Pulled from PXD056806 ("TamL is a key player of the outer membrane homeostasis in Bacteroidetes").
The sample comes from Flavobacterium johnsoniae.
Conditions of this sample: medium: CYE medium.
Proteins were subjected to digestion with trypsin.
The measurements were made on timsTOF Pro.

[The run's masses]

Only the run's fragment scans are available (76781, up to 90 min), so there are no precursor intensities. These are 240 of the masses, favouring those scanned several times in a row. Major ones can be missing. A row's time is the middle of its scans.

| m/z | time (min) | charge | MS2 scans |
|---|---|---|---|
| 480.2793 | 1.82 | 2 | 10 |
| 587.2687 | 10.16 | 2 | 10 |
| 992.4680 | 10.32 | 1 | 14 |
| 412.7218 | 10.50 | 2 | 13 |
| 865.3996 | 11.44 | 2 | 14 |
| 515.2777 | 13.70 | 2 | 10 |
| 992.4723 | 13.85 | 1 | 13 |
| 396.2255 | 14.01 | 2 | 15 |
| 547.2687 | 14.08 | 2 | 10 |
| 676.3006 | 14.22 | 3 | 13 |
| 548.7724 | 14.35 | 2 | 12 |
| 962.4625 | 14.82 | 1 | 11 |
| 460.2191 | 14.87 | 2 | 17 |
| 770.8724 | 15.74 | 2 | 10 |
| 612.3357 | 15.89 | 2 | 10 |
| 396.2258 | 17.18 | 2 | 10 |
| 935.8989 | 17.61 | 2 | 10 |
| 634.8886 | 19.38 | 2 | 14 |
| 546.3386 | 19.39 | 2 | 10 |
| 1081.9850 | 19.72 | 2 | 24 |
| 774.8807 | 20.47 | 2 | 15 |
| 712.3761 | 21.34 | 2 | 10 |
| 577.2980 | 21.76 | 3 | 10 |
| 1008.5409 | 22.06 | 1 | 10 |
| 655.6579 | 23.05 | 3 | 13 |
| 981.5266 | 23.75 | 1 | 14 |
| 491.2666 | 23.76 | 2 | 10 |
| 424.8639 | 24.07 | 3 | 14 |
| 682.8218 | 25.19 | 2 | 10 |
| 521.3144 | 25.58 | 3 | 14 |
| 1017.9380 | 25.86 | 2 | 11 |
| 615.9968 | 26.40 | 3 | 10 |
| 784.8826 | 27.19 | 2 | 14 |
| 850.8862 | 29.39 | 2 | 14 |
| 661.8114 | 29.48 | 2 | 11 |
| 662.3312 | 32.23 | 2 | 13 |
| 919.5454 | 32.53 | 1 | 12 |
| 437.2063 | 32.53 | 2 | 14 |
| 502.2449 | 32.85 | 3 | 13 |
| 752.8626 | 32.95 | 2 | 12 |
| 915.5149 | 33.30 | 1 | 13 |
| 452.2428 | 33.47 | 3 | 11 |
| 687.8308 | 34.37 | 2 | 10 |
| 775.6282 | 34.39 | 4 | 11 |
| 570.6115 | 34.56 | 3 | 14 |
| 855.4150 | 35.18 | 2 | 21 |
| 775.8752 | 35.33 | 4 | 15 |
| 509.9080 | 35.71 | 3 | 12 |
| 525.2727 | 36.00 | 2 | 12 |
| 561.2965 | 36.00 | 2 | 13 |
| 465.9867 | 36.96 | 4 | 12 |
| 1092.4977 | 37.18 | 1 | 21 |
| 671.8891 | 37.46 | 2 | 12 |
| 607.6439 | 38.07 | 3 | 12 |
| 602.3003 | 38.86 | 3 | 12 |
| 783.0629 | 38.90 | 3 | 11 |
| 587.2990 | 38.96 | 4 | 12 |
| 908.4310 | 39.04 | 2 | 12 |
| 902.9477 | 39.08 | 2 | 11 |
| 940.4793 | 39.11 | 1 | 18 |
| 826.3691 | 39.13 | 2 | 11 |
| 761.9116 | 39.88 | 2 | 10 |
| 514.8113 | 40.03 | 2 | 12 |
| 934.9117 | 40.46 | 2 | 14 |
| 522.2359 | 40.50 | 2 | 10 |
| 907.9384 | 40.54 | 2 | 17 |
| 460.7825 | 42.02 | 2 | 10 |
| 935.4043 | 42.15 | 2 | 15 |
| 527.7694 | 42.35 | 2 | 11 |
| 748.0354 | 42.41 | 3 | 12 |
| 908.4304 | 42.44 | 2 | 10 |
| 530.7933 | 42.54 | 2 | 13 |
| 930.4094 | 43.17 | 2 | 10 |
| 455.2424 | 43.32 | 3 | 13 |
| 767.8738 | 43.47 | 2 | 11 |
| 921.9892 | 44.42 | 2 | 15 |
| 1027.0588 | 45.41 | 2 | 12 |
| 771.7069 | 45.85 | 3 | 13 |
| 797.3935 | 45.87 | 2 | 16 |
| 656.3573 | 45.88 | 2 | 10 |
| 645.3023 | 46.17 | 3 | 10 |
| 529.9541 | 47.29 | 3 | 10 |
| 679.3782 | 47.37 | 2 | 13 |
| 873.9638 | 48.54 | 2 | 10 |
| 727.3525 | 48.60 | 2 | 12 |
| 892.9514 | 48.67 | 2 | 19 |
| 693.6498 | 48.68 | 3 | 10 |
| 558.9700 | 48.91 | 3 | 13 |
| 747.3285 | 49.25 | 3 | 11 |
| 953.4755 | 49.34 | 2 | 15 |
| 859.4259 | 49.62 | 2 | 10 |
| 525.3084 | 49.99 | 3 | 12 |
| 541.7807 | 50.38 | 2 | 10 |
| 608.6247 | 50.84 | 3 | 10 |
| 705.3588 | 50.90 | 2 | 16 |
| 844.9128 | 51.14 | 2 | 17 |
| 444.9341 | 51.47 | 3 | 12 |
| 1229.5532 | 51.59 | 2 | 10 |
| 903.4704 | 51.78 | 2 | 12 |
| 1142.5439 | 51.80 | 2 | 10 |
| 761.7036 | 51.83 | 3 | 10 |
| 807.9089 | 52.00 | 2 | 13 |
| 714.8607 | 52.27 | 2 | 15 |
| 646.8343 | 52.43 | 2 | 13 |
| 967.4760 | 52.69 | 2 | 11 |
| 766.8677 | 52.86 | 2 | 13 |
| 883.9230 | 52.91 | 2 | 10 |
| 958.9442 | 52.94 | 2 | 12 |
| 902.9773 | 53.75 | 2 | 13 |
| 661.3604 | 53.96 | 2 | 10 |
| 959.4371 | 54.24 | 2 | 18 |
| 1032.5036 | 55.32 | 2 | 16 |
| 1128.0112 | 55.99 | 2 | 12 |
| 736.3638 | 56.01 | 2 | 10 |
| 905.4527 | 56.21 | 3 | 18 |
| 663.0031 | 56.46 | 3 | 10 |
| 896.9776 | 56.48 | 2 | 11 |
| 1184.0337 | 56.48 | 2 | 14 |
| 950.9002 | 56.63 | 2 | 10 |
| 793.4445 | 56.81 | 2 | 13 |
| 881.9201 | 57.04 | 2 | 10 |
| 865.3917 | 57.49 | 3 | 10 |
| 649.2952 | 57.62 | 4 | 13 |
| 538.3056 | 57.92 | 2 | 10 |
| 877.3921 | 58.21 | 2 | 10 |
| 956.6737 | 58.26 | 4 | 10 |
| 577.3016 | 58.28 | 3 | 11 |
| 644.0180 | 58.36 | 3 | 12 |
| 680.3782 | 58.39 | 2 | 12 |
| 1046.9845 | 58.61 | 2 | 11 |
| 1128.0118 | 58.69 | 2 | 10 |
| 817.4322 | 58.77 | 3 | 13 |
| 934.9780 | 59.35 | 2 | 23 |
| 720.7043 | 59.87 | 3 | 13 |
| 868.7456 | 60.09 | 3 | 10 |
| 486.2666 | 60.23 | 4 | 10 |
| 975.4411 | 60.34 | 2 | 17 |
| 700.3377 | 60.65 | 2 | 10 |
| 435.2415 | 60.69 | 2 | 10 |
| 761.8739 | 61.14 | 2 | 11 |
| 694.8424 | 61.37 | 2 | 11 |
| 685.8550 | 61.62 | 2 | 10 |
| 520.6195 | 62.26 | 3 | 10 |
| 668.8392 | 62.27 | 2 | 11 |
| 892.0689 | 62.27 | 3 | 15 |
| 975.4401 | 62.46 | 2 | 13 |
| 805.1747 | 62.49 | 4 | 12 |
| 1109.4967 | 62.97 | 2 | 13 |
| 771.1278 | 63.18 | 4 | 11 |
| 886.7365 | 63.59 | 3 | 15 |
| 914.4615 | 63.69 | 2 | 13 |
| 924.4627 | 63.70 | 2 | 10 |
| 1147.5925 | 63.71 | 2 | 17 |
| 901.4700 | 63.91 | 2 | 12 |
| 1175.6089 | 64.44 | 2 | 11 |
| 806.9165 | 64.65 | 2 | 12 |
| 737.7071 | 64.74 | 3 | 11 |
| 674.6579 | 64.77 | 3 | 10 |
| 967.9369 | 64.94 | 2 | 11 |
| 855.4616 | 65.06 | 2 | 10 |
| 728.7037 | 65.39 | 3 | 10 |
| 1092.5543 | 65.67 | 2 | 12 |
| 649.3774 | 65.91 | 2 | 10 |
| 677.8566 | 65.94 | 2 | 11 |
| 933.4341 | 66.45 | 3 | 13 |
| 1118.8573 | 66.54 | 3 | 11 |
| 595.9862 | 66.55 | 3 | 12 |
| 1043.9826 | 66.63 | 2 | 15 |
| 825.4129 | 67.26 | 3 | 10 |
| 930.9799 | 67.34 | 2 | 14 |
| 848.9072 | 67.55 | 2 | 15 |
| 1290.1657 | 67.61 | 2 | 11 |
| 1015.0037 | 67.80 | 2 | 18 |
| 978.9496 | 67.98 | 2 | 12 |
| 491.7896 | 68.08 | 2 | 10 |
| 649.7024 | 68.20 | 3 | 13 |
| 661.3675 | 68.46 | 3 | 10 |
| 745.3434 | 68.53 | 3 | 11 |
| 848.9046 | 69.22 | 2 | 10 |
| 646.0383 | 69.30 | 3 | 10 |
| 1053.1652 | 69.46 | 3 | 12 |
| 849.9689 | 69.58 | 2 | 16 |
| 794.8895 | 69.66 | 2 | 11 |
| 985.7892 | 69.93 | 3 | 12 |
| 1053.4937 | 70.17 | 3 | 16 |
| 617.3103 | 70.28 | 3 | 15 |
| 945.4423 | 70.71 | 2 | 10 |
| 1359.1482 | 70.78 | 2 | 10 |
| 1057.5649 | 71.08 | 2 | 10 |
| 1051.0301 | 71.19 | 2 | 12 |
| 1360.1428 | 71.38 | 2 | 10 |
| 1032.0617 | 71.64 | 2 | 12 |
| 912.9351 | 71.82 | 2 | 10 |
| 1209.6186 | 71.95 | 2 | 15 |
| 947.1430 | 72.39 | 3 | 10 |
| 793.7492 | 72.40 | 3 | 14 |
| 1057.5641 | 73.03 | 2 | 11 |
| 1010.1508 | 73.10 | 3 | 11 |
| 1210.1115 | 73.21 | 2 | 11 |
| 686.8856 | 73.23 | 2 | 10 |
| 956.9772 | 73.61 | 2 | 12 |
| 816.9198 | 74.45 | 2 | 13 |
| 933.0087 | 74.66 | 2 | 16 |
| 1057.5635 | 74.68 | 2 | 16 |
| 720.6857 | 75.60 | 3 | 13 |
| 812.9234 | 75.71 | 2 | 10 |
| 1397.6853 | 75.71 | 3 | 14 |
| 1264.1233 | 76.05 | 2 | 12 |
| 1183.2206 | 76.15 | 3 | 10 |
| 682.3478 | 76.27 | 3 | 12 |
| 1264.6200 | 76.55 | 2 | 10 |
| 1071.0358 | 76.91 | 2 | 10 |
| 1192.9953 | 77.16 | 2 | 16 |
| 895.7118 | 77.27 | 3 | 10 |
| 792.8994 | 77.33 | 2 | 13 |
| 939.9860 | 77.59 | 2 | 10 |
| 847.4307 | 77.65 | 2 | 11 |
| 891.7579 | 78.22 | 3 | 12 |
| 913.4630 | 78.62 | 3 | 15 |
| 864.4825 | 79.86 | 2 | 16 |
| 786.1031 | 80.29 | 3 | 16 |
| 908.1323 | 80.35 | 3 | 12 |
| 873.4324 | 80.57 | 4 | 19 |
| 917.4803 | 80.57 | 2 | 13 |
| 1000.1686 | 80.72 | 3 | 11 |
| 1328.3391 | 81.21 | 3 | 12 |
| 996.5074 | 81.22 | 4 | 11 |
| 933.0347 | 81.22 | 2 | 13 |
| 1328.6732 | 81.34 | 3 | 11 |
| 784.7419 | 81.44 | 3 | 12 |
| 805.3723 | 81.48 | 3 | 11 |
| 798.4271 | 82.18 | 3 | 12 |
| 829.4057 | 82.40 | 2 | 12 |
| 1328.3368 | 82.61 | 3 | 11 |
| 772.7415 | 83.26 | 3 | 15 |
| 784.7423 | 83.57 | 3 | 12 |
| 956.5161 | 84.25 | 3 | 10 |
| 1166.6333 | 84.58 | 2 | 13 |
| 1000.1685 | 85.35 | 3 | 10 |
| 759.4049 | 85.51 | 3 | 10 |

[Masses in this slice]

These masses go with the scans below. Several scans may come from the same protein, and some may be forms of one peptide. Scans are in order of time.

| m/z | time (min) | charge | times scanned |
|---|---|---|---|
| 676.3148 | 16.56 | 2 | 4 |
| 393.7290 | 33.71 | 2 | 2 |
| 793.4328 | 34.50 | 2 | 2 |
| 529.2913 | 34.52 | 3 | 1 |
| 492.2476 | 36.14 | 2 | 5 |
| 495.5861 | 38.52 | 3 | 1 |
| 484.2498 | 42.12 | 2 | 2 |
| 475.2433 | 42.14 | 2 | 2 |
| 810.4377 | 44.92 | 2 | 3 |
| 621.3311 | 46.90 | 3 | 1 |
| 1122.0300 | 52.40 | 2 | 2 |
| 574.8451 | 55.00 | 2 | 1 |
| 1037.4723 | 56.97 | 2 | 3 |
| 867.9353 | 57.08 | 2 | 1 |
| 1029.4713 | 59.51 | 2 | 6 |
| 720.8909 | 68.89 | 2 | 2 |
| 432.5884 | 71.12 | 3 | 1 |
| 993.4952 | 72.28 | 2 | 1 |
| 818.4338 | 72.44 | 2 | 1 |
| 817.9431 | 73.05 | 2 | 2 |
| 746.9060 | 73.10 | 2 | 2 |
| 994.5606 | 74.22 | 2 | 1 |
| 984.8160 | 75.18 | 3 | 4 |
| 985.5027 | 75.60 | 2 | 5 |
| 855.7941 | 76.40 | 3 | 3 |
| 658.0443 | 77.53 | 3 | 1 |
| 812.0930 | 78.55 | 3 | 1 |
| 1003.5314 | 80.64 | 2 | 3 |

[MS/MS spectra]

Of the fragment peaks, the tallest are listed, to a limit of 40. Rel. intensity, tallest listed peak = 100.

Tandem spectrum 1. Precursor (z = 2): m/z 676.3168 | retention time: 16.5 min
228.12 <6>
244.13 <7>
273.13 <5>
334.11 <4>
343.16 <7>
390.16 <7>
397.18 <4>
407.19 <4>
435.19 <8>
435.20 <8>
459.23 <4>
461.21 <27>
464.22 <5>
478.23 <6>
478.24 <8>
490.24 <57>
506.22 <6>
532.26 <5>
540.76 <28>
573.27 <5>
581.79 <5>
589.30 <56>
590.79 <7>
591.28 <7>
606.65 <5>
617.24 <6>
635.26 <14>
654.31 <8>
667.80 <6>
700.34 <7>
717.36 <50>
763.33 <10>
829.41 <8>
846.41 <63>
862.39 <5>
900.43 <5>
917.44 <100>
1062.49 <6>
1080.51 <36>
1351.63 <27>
Interpreted peaks: 490.24 y4 | 589.30 y5 +V | 717.36 y6 +Q | 846.41 y7 +E | 917.44 y8 +A | 459.23 y8 2+ | 1080.51 y9 +Y | 540.76 y9 2+ | 435.19 b4 | 506.22 b5 +A | 635.26 b6 +E | 763.33 b7 +Q | 862.39 b8 +V | 700.34 y6-NH3 | 900.43 y8-NH3 | 1062.49 y9-H2O | 244.13 a3 | 407.19 a4 | 478.23 a5 | 667.80 parent-NH3 2+ | 1351.63 parent
ID: GDVYAEQVNNSR (prob. 99%)

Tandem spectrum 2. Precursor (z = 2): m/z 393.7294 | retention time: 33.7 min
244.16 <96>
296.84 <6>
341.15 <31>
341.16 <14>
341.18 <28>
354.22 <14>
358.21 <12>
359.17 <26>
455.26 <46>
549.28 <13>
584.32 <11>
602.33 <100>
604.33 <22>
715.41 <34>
Interpreted peaks: 244.16 y2 +PK | 358.21 y3 +N | 455.26 y4 +P | 602.33 y5 +F | 715.41 y6 +I | 341.18 y3-NH3 | 359.17 FPN internal
ID: AIFPNPK (prob. 99%)

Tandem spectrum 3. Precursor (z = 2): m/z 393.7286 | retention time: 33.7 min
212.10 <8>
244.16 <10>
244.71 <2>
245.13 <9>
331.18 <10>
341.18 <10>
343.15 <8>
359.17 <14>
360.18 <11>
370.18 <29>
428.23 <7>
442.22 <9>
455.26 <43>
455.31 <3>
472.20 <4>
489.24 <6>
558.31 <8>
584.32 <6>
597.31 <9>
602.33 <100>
Interpreted peaks: 455.26 y4 | 602.33 y5 +F | 341.18 y3-NH3 | 212.10 PN internal | 245.13 FP internal | 359.17 FPN internal
ID: AIFPNPK (prob. 90%)

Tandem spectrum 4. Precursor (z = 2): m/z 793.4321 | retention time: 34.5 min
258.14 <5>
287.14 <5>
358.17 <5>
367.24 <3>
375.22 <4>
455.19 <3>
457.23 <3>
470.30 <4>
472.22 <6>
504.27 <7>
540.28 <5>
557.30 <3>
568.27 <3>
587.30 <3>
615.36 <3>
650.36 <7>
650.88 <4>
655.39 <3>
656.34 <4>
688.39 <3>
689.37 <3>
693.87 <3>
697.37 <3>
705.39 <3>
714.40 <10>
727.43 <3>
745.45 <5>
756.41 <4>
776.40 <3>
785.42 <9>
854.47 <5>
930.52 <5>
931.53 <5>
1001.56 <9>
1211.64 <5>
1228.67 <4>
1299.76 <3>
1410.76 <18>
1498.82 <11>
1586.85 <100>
Interpreted peaks: 375.22 y3 +VEK | 504.27 y4 +E | 745.45 y6 +KL | 930.52 y8 +NA | 1001.56 y9 +A | 650.36 y12 2+ +ANL | 714.40 y13 2+ +Q | 1498.82 y14 +A | 287.14 b3 +SAQ | 358.17 b4 +A | 472.22 b5 +N | 656.34 b7 +LA | 1211.64 b12 | 727.43 y6-H2O | 1410.76 y13-NH3 | 705.39 y13-H2O 2+ | 455.19 b5-NH3 | 568.27 b6-NH3 | 470.30 KLEV internal | 931.53 y8 isotope
ID: SAQANLANAKLEVEK (prob. 99%)

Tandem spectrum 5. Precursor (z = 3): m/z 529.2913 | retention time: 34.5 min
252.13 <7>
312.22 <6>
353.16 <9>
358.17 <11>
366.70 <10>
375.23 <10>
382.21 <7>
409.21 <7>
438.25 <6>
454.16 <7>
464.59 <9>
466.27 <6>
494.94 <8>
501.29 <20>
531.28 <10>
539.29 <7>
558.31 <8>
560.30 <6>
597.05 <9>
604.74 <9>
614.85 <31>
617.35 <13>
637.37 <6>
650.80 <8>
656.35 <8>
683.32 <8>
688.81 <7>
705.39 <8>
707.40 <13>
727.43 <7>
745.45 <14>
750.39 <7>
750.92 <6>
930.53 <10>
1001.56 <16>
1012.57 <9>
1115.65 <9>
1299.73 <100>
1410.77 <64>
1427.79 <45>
Same neutral mass as scan 4, in a different charge state and at about the same time. The peaks in common include that scan's b4, y3, y6, y8 and y9.
Interpreted peaks: 375.23 y3 +VEK | 617.35 y5 +LE | 745.45 y6 +K | 930.53 y8 +NA | 1001.56 y9 +A | 501.29 y9 2+ | 614.85 y11 2+ +NL | 1299.73 y12 +A | 1427.79 y13 +Q | 358.17 b4 | 727.43 y6-H2O | 1410.77 y13-NH3 | 705.39 y13-H2O 2+
ID: SAQANLANAKLEVEK (prob. 99%)

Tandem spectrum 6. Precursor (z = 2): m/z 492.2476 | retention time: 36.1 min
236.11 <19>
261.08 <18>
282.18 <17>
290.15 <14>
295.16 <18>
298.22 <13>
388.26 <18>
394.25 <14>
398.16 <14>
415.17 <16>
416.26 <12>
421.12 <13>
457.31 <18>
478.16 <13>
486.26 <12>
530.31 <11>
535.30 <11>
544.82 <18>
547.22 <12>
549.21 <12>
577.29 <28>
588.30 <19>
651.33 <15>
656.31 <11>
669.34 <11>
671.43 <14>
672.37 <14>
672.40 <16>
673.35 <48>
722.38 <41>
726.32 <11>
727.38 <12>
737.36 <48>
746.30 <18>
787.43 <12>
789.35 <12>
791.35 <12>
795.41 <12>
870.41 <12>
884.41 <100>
Interpreted peaks: 388.26 y3 +QLK | 535.30 y4 +M(ox) | 737.36 y6 +SD | 884.41 y7 +F | 673.35 y6-CH4SO | 478.16 SDM(ox)Q internal
ID: VFSDM(ox)QLK (prob. 98%)

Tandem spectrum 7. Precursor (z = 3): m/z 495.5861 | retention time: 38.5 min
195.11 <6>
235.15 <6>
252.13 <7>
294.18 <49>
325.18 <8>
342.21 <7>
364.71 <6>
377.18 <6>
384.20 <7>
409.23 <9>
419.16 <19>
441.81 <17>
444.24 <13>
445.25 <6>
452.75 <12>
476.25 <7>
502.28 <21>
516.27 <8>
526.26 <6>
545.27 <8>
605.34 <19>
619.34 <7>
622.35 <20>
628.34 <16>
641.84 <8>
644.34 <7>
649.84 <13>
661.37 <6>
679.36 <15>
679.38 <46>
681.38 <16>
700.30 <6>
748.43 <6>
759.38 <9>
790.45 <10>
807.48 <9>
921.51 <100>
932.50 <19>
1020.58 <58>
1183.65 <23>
Interpreted peaks: 294.18 y2 +FK | 622.35 y5 +QSL | 679.38 y6 +G | 807.48 y7 +K | 921.51 y8 +N | 1020.58 y9 +V | 1183.65 y10 +Y | 649.84 y11 2+ +D | 605.34 y5-NH3 | 661.37 y6-H2O | 790.45 y7-NH3 | 452.75 y8-NH3 2+ | 502.28 y9-NH3 2+ | 342.21 VNK internal | 377.18 YVN internal | 476.25 QSLF internal
ID: EGDYVNKGQSLFK (prob. 99%)

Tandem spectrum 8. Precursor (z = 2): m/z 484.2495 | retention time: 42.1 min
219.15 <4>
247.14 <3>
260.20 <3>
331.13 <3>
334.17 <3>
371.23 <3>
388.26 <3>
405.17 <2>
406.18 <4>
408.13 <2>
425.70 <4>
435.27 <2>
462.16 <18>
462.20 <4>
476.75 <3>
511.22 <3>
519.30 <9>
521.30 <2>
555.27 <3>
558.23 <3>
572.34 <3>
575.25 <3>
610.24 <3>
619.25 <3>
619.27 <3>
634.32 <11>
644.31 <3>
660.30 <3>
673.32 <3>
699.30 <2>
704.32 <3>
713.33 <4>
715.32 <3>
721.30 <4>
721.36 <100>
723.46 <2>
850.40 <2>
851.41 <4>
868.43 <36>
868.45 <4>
Against scan 6, the neutral mass is about 16.00 Da lighter. Recurring here: that scan's y3. Shifted by that mass: scan 6's y4 to 519.30, y6 to 721.36, y7 to 868.43.
Interpreted peaks: 260.20 y2 +LK | 388.26 y3 +Q | 519.30 y4 +M | 634.32 y5 +D | 721.36 y6 +S | 868.43 y7 +F | 247.14 b2 +VF | 334.17 b3 +S | 371.23 y3-NH3 | 704.32 y6-NH3 | 850.40 y7-H2O | 851.41 y7-NH3 | 219.15 a2 | 462.16 SDMQ internal
ID: VFSDMQLK (prob. 99%)

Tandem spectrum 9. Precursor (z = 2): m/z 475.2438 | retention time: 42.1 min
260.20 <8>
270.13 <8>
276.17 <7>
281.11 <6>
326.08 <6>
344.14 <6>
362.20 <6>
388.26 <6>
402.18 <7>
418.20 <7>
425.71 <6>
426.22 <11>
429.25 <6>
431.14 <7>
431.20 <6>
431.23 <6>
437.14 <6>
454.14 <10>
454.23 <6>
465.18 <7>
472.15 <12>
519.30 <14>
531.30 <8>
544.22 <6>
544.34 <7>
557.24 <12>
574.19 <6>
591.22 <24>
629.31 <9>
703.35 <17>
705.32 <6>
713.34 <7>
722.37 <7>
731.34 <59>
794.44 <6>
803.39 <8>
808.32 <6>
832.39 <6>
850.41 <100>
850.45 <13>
Interpreted peaks: 260.20 y2 +LK | 388.26 y3 +Q | 519.30 y4 +M | 703.35 y6 +S(-h2o)D | 850.41 y7 +F | 425.71 y7 2+ | 431.20 b4 | 803.39 b7 +MQL | 832.39 y7-H2O | 544.22 b5-H2O
ID: VFS(-h2o)DMQLK (prob. 50%); VFSD(-h2o)MQLK (prob. 40%)
Localization is not certain.

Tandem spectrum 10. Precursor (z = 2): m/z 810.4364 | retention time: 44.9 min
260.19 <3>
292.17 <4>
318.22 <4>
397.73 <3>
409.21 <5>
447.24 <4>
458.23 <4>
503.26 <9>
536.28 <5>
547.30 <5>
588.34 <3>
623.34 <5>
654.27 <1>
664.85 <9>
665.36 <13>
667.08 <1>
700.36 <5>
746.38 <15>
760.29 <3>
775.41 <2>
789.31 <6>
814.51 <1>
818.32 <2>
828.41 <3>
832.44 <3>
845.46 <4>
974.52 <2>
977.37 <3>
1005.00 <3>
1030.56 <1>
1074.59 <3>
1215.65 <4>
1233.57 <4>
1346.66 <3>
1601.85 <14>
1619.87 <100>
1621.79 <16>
Interpreted peaks: 588.34 y5 | 845.46 y8 +GTV | 974.52 y9 +E | 664.85 y13 2+ | 746.38 y14 2+ +Y | 292.17 b2 +KY | 547.30 b5 +PGT | 775.41 b7 +VE | 832.44 b8 +G | 623.34 b12 2+ | 458.23 b9-H2O 2+ | 1619.87 parent | 665.36 y13 2+ isotope
ID: KYPGTVEGTVNVDIK (prob. 99%)

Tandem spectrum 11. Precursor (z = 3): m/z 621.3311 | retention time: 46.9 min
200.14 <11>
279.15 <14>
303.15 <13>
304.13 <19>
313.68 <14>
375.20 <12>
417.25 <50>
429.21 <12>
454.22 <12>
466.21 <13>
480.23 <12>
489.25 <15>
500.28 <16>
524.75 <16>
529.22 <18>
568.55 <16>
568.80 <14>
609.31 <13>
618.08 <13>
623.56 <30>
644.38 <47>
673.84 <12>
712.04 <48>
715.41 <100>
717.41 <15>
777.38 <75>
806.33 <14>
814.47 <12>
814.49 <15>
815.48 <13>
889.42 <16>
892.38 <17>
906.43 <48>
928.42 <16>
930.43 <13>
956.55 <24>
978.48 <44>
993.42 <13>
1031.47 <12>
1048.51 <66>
Interpreted peaks: 417.25 y4 | 644.38 y6 +QV | 715.41 y7 +A | 814.49 y8 +V | 956.55 y10 +AA | 500.28 b5 | 777.38 b7 +NY | 906.43 b8 +E | 489.25 b9 2+ +A | 1048.51 b10 +A | 524.75 b10 2+ | 673.84 b13 2+ +VAQ | 200.14 y2-H2O | 889.42 b8-NH3 | 480.23 b9-H2O 2+ | 1031.47 b10-NH3
ID: KTAQANYEAAVAQVAQAK (prob. 99%)

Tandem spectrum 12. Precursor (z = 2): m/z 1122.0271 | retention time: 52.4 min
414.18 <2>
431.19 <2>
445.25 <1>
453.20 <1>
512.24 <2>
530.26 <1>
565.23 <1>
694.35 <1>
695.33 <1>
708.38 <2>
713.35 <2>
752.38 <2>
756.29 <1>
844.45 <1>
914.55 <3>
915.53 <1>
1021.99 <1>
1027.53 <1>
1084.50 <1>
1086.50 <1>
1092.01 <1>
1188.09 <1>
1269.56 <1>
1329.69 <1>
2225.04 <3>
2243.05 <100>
Interpreted peaks: 752.38 y6 | 1269.56 y11 | 431.19 b4 | 530.26 b5 +V | 512.24 b5-H2O | 713.35 b7-NH3 | 1027.53 b10-H2O | 2243.05 parent
ID: SNQTVSLIMADDSEYEQKGK (prob. 60%)

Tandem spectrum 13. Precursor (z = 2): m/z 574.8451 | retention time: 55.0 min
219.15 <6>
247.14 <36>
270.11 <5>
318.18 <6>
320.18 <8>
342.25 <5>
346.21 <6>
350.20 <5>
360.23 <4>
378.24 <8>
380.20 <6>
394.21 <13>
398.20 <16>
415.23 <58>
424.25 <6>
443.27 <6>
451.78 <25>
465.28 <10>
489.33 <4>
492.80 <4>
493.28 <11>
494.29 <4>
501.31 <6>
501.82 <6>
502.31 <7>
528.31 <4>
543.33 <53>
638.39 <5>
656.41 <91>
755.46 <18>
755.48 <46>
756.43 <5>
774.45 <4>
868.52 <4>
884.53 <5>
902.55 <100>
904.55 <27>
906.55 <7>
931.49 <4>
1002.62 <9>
Interpreted peaks: 318.18 y3 +GNK | 415.23 y4 +P | 543.33 y5 +K | 656.41 y6 +L | 755.48 y7 +V | 378.24 y7 2+ | 902.55 y8 +F | 451.78 y8 2+ | 501.31 y9 2+ +V | 247.14 b2 +FV | 394.21 b3 +F | 493.28 b4 +V | 398.20 y4-NH3 | 443.27 y8-NH3 2+ | 492.80 y9-NH3 2+ | 219.15 a2 | 465.28 a4 | 346.21 VFV internal
ID: FVFVLKPGNK (prob. 99%)

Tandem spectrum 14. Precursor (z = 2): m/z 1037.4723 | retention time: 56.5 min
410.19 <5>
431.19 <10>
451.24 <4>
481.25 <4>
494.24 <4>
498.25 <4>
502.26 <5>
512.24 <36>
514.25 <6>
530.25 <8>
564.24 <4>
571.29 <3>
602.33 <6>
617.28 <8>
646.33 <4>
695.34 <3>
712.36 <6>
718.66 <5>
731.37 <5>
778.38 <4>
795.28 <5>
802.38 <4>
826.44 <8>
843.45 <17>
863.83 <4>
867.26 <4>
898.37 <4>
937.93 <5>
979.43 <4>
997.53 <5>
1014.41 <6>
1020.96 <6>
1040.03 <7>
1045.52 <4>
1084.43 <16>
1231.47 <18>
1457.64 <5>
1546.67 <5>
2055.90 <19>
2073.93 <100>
Interpreted peaks: 898.37 y7 | 1084.43 y9 +AD | 1231.47 y10 +M(ox) | 1457.64 y12 +LI | 431.19 b4 | 530.25 b5 +V | 617.28 b6 +S | 843.45 b8 +LI | 512.24 b5-H2O | 712.36 b7-H2O | 502.26 a5
ID: SNQTVSLIM(ox)ADDSEYEQK (prob. 90%)

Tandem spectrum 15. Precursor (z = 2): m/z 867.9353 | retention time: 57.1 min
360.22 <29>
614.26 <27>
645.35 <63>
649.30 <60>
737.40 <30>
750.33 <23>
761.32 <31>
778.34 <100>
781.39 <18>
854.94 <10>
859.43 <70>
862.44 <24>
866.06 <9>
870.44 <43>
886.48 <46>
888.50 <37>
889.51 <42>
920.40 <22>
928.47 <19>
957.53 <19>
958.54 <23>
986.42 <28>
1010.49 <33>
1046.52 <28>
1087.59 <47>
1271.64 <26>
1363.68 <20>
Interpreted peaks: 645.35 y6 | 886.48 y9 +AVA | 957.53 y10 +A | 1363.68 y13 +NYE | 649.30 b6 | 778.34 b7 +E | 920.40 b9 +AA | 761.32 b7-NH3 | 750.33 a7 | 859.43 parent-NH3 2+
ID: TAQANYEAAVAQ(deam)VAQAK (prob. 30%); TAQANYEAAVAQVAQ(deam)AK (prob. 30%)
Localization is not certain.

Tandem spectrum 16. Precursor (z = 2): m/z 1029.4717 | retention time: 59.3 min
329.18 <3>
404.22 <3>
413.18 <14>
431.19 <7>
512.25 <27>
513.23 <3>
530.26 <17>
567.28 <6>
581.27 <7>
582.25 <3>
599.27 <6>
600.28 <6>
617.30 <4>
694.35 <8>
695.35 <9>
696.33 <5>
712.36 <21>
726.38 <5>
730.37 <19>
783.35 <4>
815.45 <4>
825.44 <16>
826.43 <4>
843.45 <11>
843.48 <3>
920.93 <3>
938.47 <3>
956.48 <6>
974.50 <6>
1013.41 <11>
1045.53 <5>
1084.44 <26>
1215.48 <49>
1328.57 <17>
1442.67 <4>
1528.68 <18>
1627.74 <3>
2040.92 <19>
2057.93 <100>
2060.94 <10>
Relative to scan 14, this peptide measures about 16.00 Da lighter. The peaks in common include that scan's b4, b5, b6, b8 and y9. Moved by the same mass: that scan's y10 to 1215.48.
Interpreted peaks: 404.22 y3 +EQK | 567.28 y4 +Y | 696.33 y5 +E | 783.35 y6 +S | 1013.41 y8 +DD | 1084.44 y9 +A | 1215.48 y10 +M | 1328.57 y11 +I | 1528.68 y13 +SL | 1627.74 y14 +V | 431.19 b4 | 530.26 b5 +V | 617.30 b6 +S | 730.37 b7 +L | 843.45 b8 +I | 974.50 b9 +M | 1045.53 b10 +A | 413.18 b4-H2O | 512.25 b5-H2O | 513.23 b5-NH3 | 599.27 b6-H2O | 712.36 b7-H2O | 825.44 b8-H2O | 826.43 b8-NH3 | 956.48 b9-H2O | 2057.93 parent | 329.18 QTV internal
ID: SNQTVSLIMADDSEYEQK (prob. 99%)

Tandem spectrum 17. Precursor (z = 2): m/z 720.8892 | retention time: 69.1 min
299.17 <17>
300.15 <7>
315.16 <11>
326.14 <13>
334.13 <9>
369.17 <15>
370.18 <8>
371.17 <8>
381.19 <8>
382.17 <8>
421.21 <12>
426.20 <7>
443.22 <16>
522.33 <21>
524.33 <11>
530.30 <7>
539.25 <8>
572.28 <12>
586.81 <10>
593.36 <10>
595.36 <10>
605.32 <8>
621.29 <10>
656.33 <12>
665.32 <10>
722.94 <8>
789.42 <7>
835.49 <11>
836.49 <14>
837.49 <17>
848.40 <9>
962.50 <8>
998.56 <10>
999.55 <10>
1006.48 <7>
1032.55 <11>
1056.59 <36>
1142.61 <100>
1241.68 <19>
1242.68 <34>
Interpreted peaks: 522.33 y4 | 593.36 y5 +A | 835.49 y7 +LE | 998.56 y8 +Y | 1142.61 y10 +SG | 1241.68 y11 +V | 299.17 b3 +AQV | 443.22 b5 +SG | 1032.55 b10 | 369.17 b4-NH3 | 426.20 b5-NH3 | 421.21 SGYL internal
ID: AQVSGYLEAIYVK (prob. 99%)

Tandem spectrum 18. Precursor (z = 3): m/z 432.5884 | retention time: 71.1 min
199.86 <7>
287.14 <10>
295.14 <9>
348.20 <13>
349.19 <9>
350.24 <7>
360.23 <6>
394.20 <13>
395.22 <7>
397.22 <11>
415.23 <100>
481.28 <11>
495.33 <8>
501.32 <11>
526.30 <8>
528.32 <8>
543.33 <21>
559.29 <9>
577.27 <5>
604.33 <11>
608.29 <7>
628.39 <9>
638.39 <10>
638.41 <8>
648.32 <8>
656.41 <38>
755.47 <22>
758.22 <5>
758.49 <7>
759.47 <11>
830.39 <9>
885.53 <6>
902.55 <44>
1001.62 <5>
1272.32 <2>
Relative to scan 13, the neutral mass is about 147.07 Da heavier. The peaks in common include that scan's y4, y5, y6, y7, y8 and y9 2+.
Interpreted peaks: 415.23 y4 | 543.33 y5 +K | 656.41 y6 +L | 755.47 y7 +V | 902.55 y8 +F | 1001.62 y9 +V | 501.32 y9 2+ | 295.14 b2 +FF | 526.30 y5-NH3 | 885.53 y8-NH3 | 481.28 b8-NH3 2+ | 360.23 FVL internal
ID: FFVFVLKPGNK (prob. 99%)

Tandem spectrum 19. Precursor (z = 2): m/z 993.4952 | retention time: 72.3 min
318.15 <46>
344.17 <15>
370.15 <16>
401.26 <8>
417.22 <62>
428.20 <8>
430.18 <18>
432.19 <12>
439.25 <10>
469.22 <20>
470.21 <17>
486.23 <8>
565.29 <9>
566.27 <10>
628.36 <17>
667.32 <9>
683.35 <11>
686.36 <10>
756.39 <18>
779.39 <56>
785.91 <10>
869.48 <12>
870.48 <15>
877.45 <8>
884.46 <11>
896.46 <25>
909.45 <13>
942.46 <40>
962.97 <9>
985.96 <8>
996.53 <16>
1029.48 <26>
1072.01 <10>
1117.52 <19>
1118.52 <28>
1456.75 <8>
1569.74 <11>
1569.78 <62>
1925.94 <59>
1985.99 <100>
Interpreted peaks: 1117.52 y11 | 1569.78 y15 | 318.15 b3 +VAM(ox) | 417.22 b4 +V | 756.39 b7 +PIE | 869.48 b8 +I | 1985.99 parent
ID: VAM(ox)VPIEIGGSSGTDYFVK (prob. 60%)

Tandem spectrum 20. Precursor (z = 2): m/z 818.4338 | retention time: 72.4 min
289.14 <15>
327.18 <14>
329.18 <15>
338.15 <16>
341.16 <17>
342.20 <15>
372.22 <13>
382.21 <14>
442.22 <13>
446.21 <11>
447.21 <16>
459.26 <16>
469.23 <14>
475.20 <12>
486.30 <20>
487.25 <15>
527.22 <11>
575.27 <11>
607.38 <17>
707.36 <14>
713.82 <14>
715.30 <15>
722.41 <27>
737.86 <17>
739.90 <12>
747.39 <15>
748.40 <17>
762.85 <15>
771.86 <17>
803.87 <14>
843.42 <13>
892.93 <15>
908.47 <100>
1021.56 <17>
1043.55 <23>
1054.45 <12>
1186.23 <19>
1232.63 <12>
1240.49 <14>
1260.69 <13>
Interpreted peaks: 607.38 y5 | 722.41 y6 +D | 908.47 y8 +N(deam)A | 1021.56 y9 +L | 747.39 y14 2+ | 487.25 b6 | 843.42 b9 +QLN(deam) | 382.21 b5-H2O | 469.23 b6-H2O
ID: AALGSSQLN(deam)ADFSLIK (prob. 85%)

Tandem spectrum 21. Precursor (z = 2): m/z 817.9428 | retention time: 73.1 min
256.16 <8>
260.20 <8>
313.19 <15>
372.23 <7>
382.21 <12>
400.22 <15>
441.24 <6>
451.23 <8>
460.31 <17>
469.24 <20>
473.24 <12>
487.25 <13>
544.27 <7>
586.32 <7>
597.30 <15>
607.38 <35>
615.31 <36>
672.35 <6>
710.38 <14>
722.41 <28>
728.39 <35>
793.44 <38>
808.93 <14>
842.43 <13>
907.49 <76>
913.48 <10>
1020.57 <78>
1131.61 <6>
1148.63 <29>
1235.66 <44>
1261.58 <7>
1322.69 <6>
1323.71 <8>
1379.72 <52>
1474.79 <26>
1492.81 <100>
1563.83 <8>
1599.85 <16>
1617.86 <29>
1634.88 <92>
Relative to scan 20, the neutral mass is about 0.98 Da lighter. The peaks in common include that scan's b6, y5 and y6. Shifted by that mass: scan 20's b9 to 842.43, y8 to 907.49, y9 to 1020.57.
Interpreted peaks: 260.20 y2 +IK | 460.31 y4 +SL | 607.38 y5 +F | 722.41 y6 +D | 793.44 y7 +A | 907.49 y8 +N | 1020.57 y9 +L | 1148.63 y10 +Q | 1235.66 y11 +S | 1322.69 y12 +S | 1379.72 y13 +G | 1492.81 y14 +L | 1563.83 y15 +A | 256.16 b3 +AAL | 313.19 b4 +G | 400.22 b5 +S | 487.25 b6 +S | 615.31 b7 +Q | 728.39 b8 +L | 842.43 b9 +N | 913.48 b10 +A | 1131.61 y10-NH3 | 1474.79 y14-H2O | 382.21 b5-H2O | 469.24 b6-H2O | 597.30 b7-H2O | 710.38 b8-H2O | 372.23 a5 | 808.93 parent-H2O 2+ | 1634.88 parent
ID: AALGSSQLNADFSLIK (prob. 99%)

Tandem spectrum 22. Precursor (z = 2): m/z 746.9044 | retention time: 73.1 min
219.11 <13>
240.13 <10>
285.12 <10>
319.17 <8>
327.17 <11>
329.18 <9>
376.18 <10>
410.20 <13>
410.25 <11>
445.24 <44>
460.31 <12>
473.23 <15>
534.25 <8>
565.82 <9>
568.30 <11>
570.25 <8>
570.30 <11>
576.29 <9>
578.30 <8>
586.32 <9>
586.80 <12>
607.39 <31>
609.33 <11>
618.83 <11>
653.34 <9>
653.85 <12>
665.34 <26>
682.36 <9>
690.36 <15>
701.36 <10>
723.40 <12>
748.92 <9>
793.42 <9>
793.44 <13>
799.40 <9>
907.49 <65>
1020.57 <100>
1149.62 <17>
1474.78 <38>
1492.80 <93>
Against scan 21, the neutral mass is about 142.08 Da lighter. The peaks in common include that scan's y4, y5, y7, y8 and y9. Shifted by that mass: that scan's b7 to 473.23 (b5 here), b8 to 586.32 (b6 here).
Interpreted peaks: 460.31 y4 | 607.39 y5 +F | 793.44 y7 +AD | 907.49 y8 +N | 1020.57 y9 +L | 690.36 y13 2+ | 473.23 b5 | 586.32 b6 +L | 445.24 y8-H2O 2+ | 565.82 y10-H2O 2+ | 609.33 y11-H2O 2+ | 653.34 y12-NH3 2+ | 240.13 b3-H2O | 327.17 b4-H2O | 568.30 b6-H2O | 682.36 b7-H2O | 1492.80 parent | 653.85 y12-NH3 2+ isotope
ID: LGSSQLNADFSLIK (prob. 90%)

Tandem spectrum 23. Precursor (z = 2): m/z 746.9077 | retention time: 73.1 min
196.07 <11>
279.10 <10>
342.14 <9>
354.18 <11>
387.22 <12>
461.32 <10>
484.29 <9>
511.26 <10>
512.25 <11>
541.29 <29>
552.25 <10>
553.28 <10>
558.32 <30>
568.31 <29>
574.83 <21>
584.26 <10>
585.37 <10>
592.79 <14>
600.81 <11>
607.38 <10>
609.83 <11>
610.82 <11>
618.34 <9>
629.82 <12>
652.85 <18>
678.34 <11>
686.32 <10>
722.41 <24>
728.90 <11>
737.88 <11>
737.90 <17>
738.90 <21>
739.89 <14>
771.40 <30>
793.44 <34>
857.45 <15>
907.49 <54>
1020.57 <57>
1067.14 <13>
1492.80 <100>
Same precursor as scan 22 and at about the same time. Recurring here: scan 22's y5, y7, y8 and y9.
Interpreted peaks: 607.38 y5 | 722.41 y6 +D | 793.44 y7 +A | 907.49 y8 +N | 1020.57 y9 +L | 574.83 y10 2+ +Q | 618.34 y11 2+ +S | 771.40 b8 | 609.83 y11-NH3 2+ | 652.85 y12-H2O 2+ | 568.31 b6-H2O | 737.90 parent-H2O 2+ | 1492.80 parent
ID: LGSSQLNADFSLIK (prob. 99%)

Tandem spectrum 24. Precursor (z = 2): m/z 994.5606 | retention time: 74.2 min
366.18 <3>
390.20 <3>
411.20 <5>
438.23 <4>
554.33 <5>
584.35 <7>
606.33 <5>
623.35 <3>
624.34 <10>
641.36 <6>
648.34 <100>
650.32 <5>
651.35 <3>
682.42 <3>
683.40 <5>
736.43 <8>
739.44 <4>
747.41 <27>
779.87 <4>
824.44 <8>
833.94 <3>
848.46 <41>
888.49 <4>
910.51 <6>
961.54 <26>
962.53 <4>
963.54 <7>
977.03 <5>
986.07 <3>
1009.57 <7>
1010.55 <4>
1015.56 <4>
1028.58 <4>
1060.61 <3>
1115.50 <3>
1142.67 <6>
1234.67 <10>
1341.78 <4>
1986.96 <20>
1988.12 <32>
Interpreted peaks: 648.34 y6 | 747.41 y7 +V | 848.46 y8 +T | 961.54 y9 +I | 1060.61 y10 +V | 1234.67 y12 +SS | 888.49 y17 2+ | 554.33 b5 | 641.36 b6 +S | 623.35 b6-H2O | 624.34 b6-NH3 | 736.43 b7-H2O | 824.44 b8-NH3 | 910.51 b9-H2O | 1009.57 b10-H2O | 1010.55 b10-NH3 | 1988.12 parent
ID: VILNNSLSSVITVPM(ox)ASVK (prob. 99%)

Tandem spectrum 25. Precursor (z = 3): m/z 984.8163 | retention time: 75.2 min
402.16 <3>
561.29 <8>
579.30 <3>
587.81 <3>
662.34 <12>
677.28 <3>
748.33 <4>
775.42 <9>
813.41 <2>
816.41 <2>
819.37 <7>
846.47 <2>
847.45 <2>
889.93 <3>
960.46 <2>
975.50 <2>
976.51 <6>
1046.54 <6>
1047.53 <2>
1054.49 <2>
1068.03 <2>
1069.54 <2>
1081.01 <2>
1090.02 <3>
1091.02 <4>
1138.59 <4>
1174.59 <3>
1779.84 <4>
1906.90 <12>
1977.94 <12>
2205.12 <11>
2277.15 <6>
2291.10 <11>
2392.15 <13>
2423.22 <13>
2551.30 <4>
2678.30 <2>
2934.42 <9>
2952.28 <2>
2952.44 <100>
Interpreted peaks: 561.29 y5 | 662.34 y6 +T | 775.42 y7 +I | 846.47 y8 +A | 975.50 y9 +E | 1046.54 y10 +A | 1174.59 y11 +Q | 587.81 y11 2+ | 2205.12 y20 | 1138.59 y21 2+ +A | 2423.22 y22 +F | 2551.30 y24 +GA | 402.16 b5 | 677.28 b8 +GAF | 748.33 b9 +A | 819.37 b10 +A | 889.93 b18 2+ | 1906.90 b19 +Q | 1977.94 b20 +A | 2291.10 b23 +EAI | 2392.15 b24 +T | 1081.01 b22-NH3 2+ | 2952.44 parent
ID: SGADAGAFAAPKPEVDFFQAEAITGEVEK (prob. 90%)

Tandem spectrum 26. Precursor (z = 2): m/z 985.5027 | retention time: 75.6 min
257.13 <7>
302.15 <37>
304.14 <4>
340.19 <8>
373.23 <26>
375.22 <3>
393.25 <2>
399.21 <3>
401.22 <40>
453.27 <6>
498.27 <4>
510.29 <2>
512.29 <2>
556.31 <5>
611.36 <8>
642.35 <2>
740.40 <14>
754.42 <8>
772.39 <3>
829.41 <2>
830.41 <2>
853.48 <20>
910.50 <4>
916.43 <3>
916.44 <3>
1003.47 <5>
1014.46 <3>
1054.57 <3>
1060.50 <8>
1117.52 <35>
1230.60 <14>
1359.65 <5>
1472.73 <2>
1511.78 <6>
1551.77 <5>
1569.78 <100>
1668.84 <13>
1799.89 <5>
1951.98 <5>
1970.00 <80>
Interpreted peaks: 393.25 y3 +FVK | 556.31 y4 +Y | 772.39 y6 +TD | 829.41 y7 +G | 916.44 y8 +S | 1003.47 y9 +S | 1060.50 y10 +G | 1117.52 y11 +G | 1230.60 y12 +I | 1359.65 y13 +E | 1472.73 y14 +I | 1569.78 y15 +P | 1668.84 y16 +V | 1799.89 y17 +M | 302.15 b3 +VAM | 401.22 b4 +V | 498.27 b5 +P | 611.36 b6 +I | 740.40 b7 +E | 853.48 b8 +I | 910.50 b9 +G | 1054.57 b11 +GS | 1551.77 y15-H2O | 373.23 a4 | 1970.00 parent | 340.19 PIE internal | 510.29 PIEIG internal | 830.41 y7 isotope
ID: VAMVPIEIGGSSGTDYFVK (prob. 99%)

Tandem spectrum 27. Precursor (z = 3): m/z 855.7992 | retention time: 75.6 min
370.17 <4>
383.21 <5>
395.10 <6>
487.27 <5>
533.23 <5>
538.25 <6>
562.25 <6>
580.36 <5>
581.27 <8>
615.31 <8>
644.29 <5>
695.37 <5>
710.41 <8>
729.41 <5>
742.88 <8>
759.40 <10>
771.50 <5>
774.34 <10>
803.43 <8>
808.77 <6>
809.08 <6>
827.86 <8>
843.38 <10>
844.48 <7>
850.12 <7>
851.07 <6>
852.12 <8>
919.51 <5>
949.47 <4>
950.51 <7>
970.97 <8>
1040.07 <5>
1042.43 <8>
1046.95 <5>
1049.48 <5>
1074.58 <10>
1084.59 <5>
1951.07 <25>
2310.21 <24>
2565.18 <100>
Relative to scan 21, this peptide measures about 930.50 Da heavier. Recurring here: that scan's b7. Shifted by that mass: that scan's y9 to 1951.07 (y18 here), y13 to 2310.21 (y22 here).
Interpreted peaks: 919.51 y17 2+ | 1951.07 y18 +L | 1040.07 y19 2+ +Q | 2310.21 y22 +GSS | 615.31 b7 | 844.48 b17 2+ | 1074.58 y20-H2O 2+ | 850.12 parent-NH3 3+
ID: AALGSSQLNADFSLIKAPVSGYISR (prob. 60%)

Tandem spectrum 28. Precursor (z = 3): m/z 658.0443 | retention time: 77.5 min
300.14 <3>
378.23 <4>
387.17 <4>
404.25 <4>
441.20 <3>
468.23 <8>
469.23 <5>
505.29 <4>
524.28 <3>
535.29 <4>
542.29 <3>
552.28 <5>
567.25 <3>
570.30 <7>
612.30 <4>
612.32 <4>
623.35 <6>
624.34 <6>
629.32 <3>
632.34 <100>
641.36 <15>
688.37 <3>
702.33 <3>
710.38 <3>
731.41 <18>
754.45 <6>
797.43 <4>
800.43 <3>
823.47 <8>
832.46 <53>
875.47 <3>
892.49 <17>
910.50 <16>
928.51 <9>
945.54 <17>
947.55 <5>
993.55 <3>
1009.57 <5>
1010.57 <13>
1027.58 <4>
Compared with scan 24, this peptide measures about 16.00 Da lighter. Recurring here: that scan's b6. Moved by the same mass: scan 24's y6 to 632.34, y7 to 731.41, y8 to 832.46, y9 to 945.54.
Interpreted peaks: 404.25 y4 | 535.29 y5 +M | 632.34 y6 +P | 731.41 y7 +V | 832.46 y8 +T | 945.54 y9 +I | 641.36 b6 | 754.45 b7 +L | 928.51 b9 +SS | 1027.58 b10 +V | 623.35 b6-H2O | 624.34 b6-NH3 | 823.47 b8-H2O | 910.50 b9-H2O | 1009.57 b10-H2O | 300.14 PMA internal
ID: VILNNSLSSVITVPMASVK (prob. 99%)

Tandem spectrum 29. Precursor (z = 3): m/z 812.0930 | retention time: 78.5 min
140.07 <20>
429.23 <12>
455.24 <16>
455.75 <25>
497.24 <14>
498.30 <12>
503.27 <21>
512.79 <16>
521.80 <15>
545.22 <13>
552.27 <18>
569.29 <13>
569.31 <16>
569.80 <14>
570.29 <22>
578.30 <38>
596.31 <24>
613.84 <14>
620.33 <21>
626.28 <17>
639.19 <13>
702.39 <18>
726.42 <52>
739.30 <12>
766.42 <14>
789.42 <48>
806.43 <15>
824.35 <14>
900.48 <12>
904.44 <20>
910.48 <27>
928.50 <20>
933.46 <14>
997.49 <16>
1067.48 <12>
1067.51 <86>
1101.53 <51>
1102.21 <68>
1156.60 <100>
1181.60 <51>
Interpreted peaks: 702.39 y6 | 789.42 y7 +S | 904.44 y8 +D | 1067.51 y9 +Y | 726.42 b7 | 578.30 b11 2+ | 596.31 b6-NH3 | 455.24 b9-H2O 2+ | 569.80 b11-NH3 2+
ID: QGDKIALNSIDVLYDSMEVVPK (prob. 90%)

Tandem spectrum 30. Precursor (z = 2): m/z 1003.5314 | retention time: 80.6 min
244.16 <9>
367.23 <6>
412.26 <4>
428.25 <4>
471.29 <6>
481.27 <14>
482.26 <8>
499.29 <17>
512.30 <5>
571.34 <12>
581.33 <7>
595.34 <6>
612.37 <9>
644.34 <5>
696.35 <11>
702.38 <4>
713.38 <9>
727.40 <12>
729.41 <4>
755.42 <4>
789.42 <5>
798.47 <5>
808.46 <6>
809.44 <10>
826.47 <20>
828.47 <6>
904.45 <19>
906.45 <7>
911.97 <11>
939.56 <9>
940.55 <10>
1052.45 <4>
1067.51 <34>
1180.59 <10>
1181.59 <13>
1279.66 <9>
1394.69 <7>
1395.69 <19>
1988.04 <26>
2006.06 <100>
Relative to scan 29, the neutral mass is about 428.21 Da lighter. Recurring here: scan 29's y6, y7, y8 and y9.
Interpreted peaks: 244.16 y2 +PK | 571.34 y5 +EVV | 702.38 y6 +M | 789.42 y7 +S | 904.45 y8 +D | 1067.51 y9 +Y | 1180.59 y10 +L | 1279.66 y11 +V | 1394.69 y12 +D | 412.26 b4 | 499.29 b5 +S | 612.37 b6 +I | 727.40 b7 +D | 826.47 b8 +V | 939.56 b9 +L | 481.27 b5-H2O | 482.26 b5-NH3 | 595.34 b6-NH3 | 808.46 b8-H2O | 809.44 b8-NH3 | 471.29 a5 | 798.47 a8 | 2006.06 parent | 428.25 LNSI internal | 940.55 b9 isotope
ID: IALNSIDVLYDSMEVVPK (prob. 99%)

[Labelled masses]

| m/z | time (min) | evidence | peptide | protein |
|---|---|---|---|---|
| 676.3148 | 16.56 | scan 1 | GDVYAEQVNNSR | Efflux transporter, RND family, MFP subunit (A5FEW7) |
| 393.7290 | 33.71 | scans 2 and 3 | AIFPNPK | Efflux transporter, RND family, MFP subunit (A5FEW7) |
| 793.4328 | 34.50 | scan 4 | SAQANLANAKLEVEK | Efflux transporter, RND family, MFP subunit (A5FEW7) |
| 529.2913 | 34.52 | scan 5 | SAQANLANAKLEVEK | Efflux transporter, RND family, MFP subunit (A5FEW7) |
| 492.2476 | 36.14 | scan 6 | VFSDM(ox)QLK | Efflux transporter, RND family, MFP subunit (A5FEW7) |
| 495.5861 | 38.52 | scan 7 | EGDYVNKGQSLFK | Efflux transporter, RND family, MFP subunit (A5FEW7) |
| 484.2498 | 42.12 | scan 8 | VFSDMQLK | Efflux transporter, RND family, MFP subunit (A5FEW7) |
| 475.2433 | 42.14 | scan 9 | VFS(-h2o)DMQLK (site uncertain) | Efflux transporter, RND family, MFP subunit (A5FEW7) |
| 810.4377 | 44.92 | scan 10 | KYPGTVEGTVNVDIK | Efflux transporter, RND family, MFP subunit (A5FEW7) |
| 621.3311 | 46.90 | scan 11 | KTAQANYEAAVAQVAQAK | Efflux transporter, RND family, MFP subunit (A5FEW7) |
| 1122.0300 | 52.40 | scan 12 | SNQTVSLIMADDSEYEQKGK (uncertain) | Efflux transporter, RND family, MFP subunit (A5FEW7), if the peptide is right |
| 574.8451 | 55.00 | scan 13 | FVFVLKPGNK | Efflux transporter, RND family, MFP subunit (A5FEW7) |
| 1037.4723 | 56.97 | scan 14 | SNQTVSLIM(ox)ADDSEYEQK | Efflux transporter, RND family, MFP subunit (A5FEW7) |
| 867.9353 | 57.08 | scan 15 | TAQANYEAAVAQ(deam)VAQAK (only a guess) | Efflux transporter, RND family, MFP subunit (A5FEW7), if the peptide is right |
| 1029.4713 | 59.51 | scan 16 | SNQTVSLIMADDSEYEQK | Efflux transporter, RND family, MFP subunit (A5FEW7) |
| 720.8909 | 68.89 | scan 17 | AQVSGYLEAIYVK | Efflux transporter, RND family, MFP subunit (A5FEW7) |
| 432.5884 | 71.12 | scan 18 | FFVFVLKPGNK | Efflux transporter, RND family, MFP subunit (A5FEW7) |
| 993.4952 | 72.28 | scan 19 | VAM(ox)VPIEIGGSSGTDYFVK (uncertain) | Efflux transporter, RND family, MFP subunit (A5FEW7), if the peptide is right |
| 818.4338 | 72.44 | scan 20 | AALGSSQLN(deam)ADFSLIK | Efflux transporter, RND family, MFP subunit (A5FEW7) |
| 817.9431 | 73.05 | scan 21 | AALGSSQLNADFSLIK | Efflux transporter, RND family, MFP subunit (A5FEW7) |
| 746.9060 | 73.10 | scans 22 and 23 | LGSSQLNADFSLIK | Efflux transporter, RND family, MFP subunit (A5FEW7) |
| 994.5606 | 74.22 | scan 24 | VILNNSLSSVITVPM(ox)ASVK | Efflux transporter, RND family, MFP subunit (A5FEW7) |
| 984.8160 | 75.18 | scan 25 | SGADAGAFAAPKPEVDFFQAEAITGEVEK | Efflux transporter, RND family, MFP subunit (A5FEW7) |
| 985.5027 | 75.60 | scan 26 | VAMVPIEIGGSSGTDYFVK | Efflux transporter, RND family, MFP subunit (A5FEW7) |
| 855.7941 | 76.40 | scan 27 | AALGSSQLNADFSLIKAPVSGYISR (uncertain) | Efflux transporter, RND family, MFP subunit (A5FEW7), if the peptide is right |
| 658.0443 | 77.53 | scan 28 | VILNNSLSSVITVPMASVK | Efflux transporter, RND family, MFP subunit (A5FEW7) |
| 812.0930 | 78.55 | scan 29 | QGDKIALNSIDVLYDSMEVVPK | Efflux transporter, RND family, MFP subunit (A5FEW7) |
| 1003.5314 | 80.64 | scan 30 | IALNSIDVLYDSMEVVPK | Efflux transporter, RND family, MFP subunit (A5FEW7) |

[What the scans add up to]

- Scans 1, 2, 3, 4, 5, 6, 7, 8, 9, 10, 11, 13, 14, 16, 17, 18, 20, 21, 22, 23, 24, 25, 26, 28, 29 and 30: 18 peptides of Efflux transporter, RND family, MFP subunit (Fjoh_3228, A5FEW7). These scans cover residues 30-99, 102-113, 118-132, 141-181, 236-253, 274-280, 291-309, 315-344 and 349-370 of its 378 residues. Scans 12, 15, 19 and 27 may belong here too.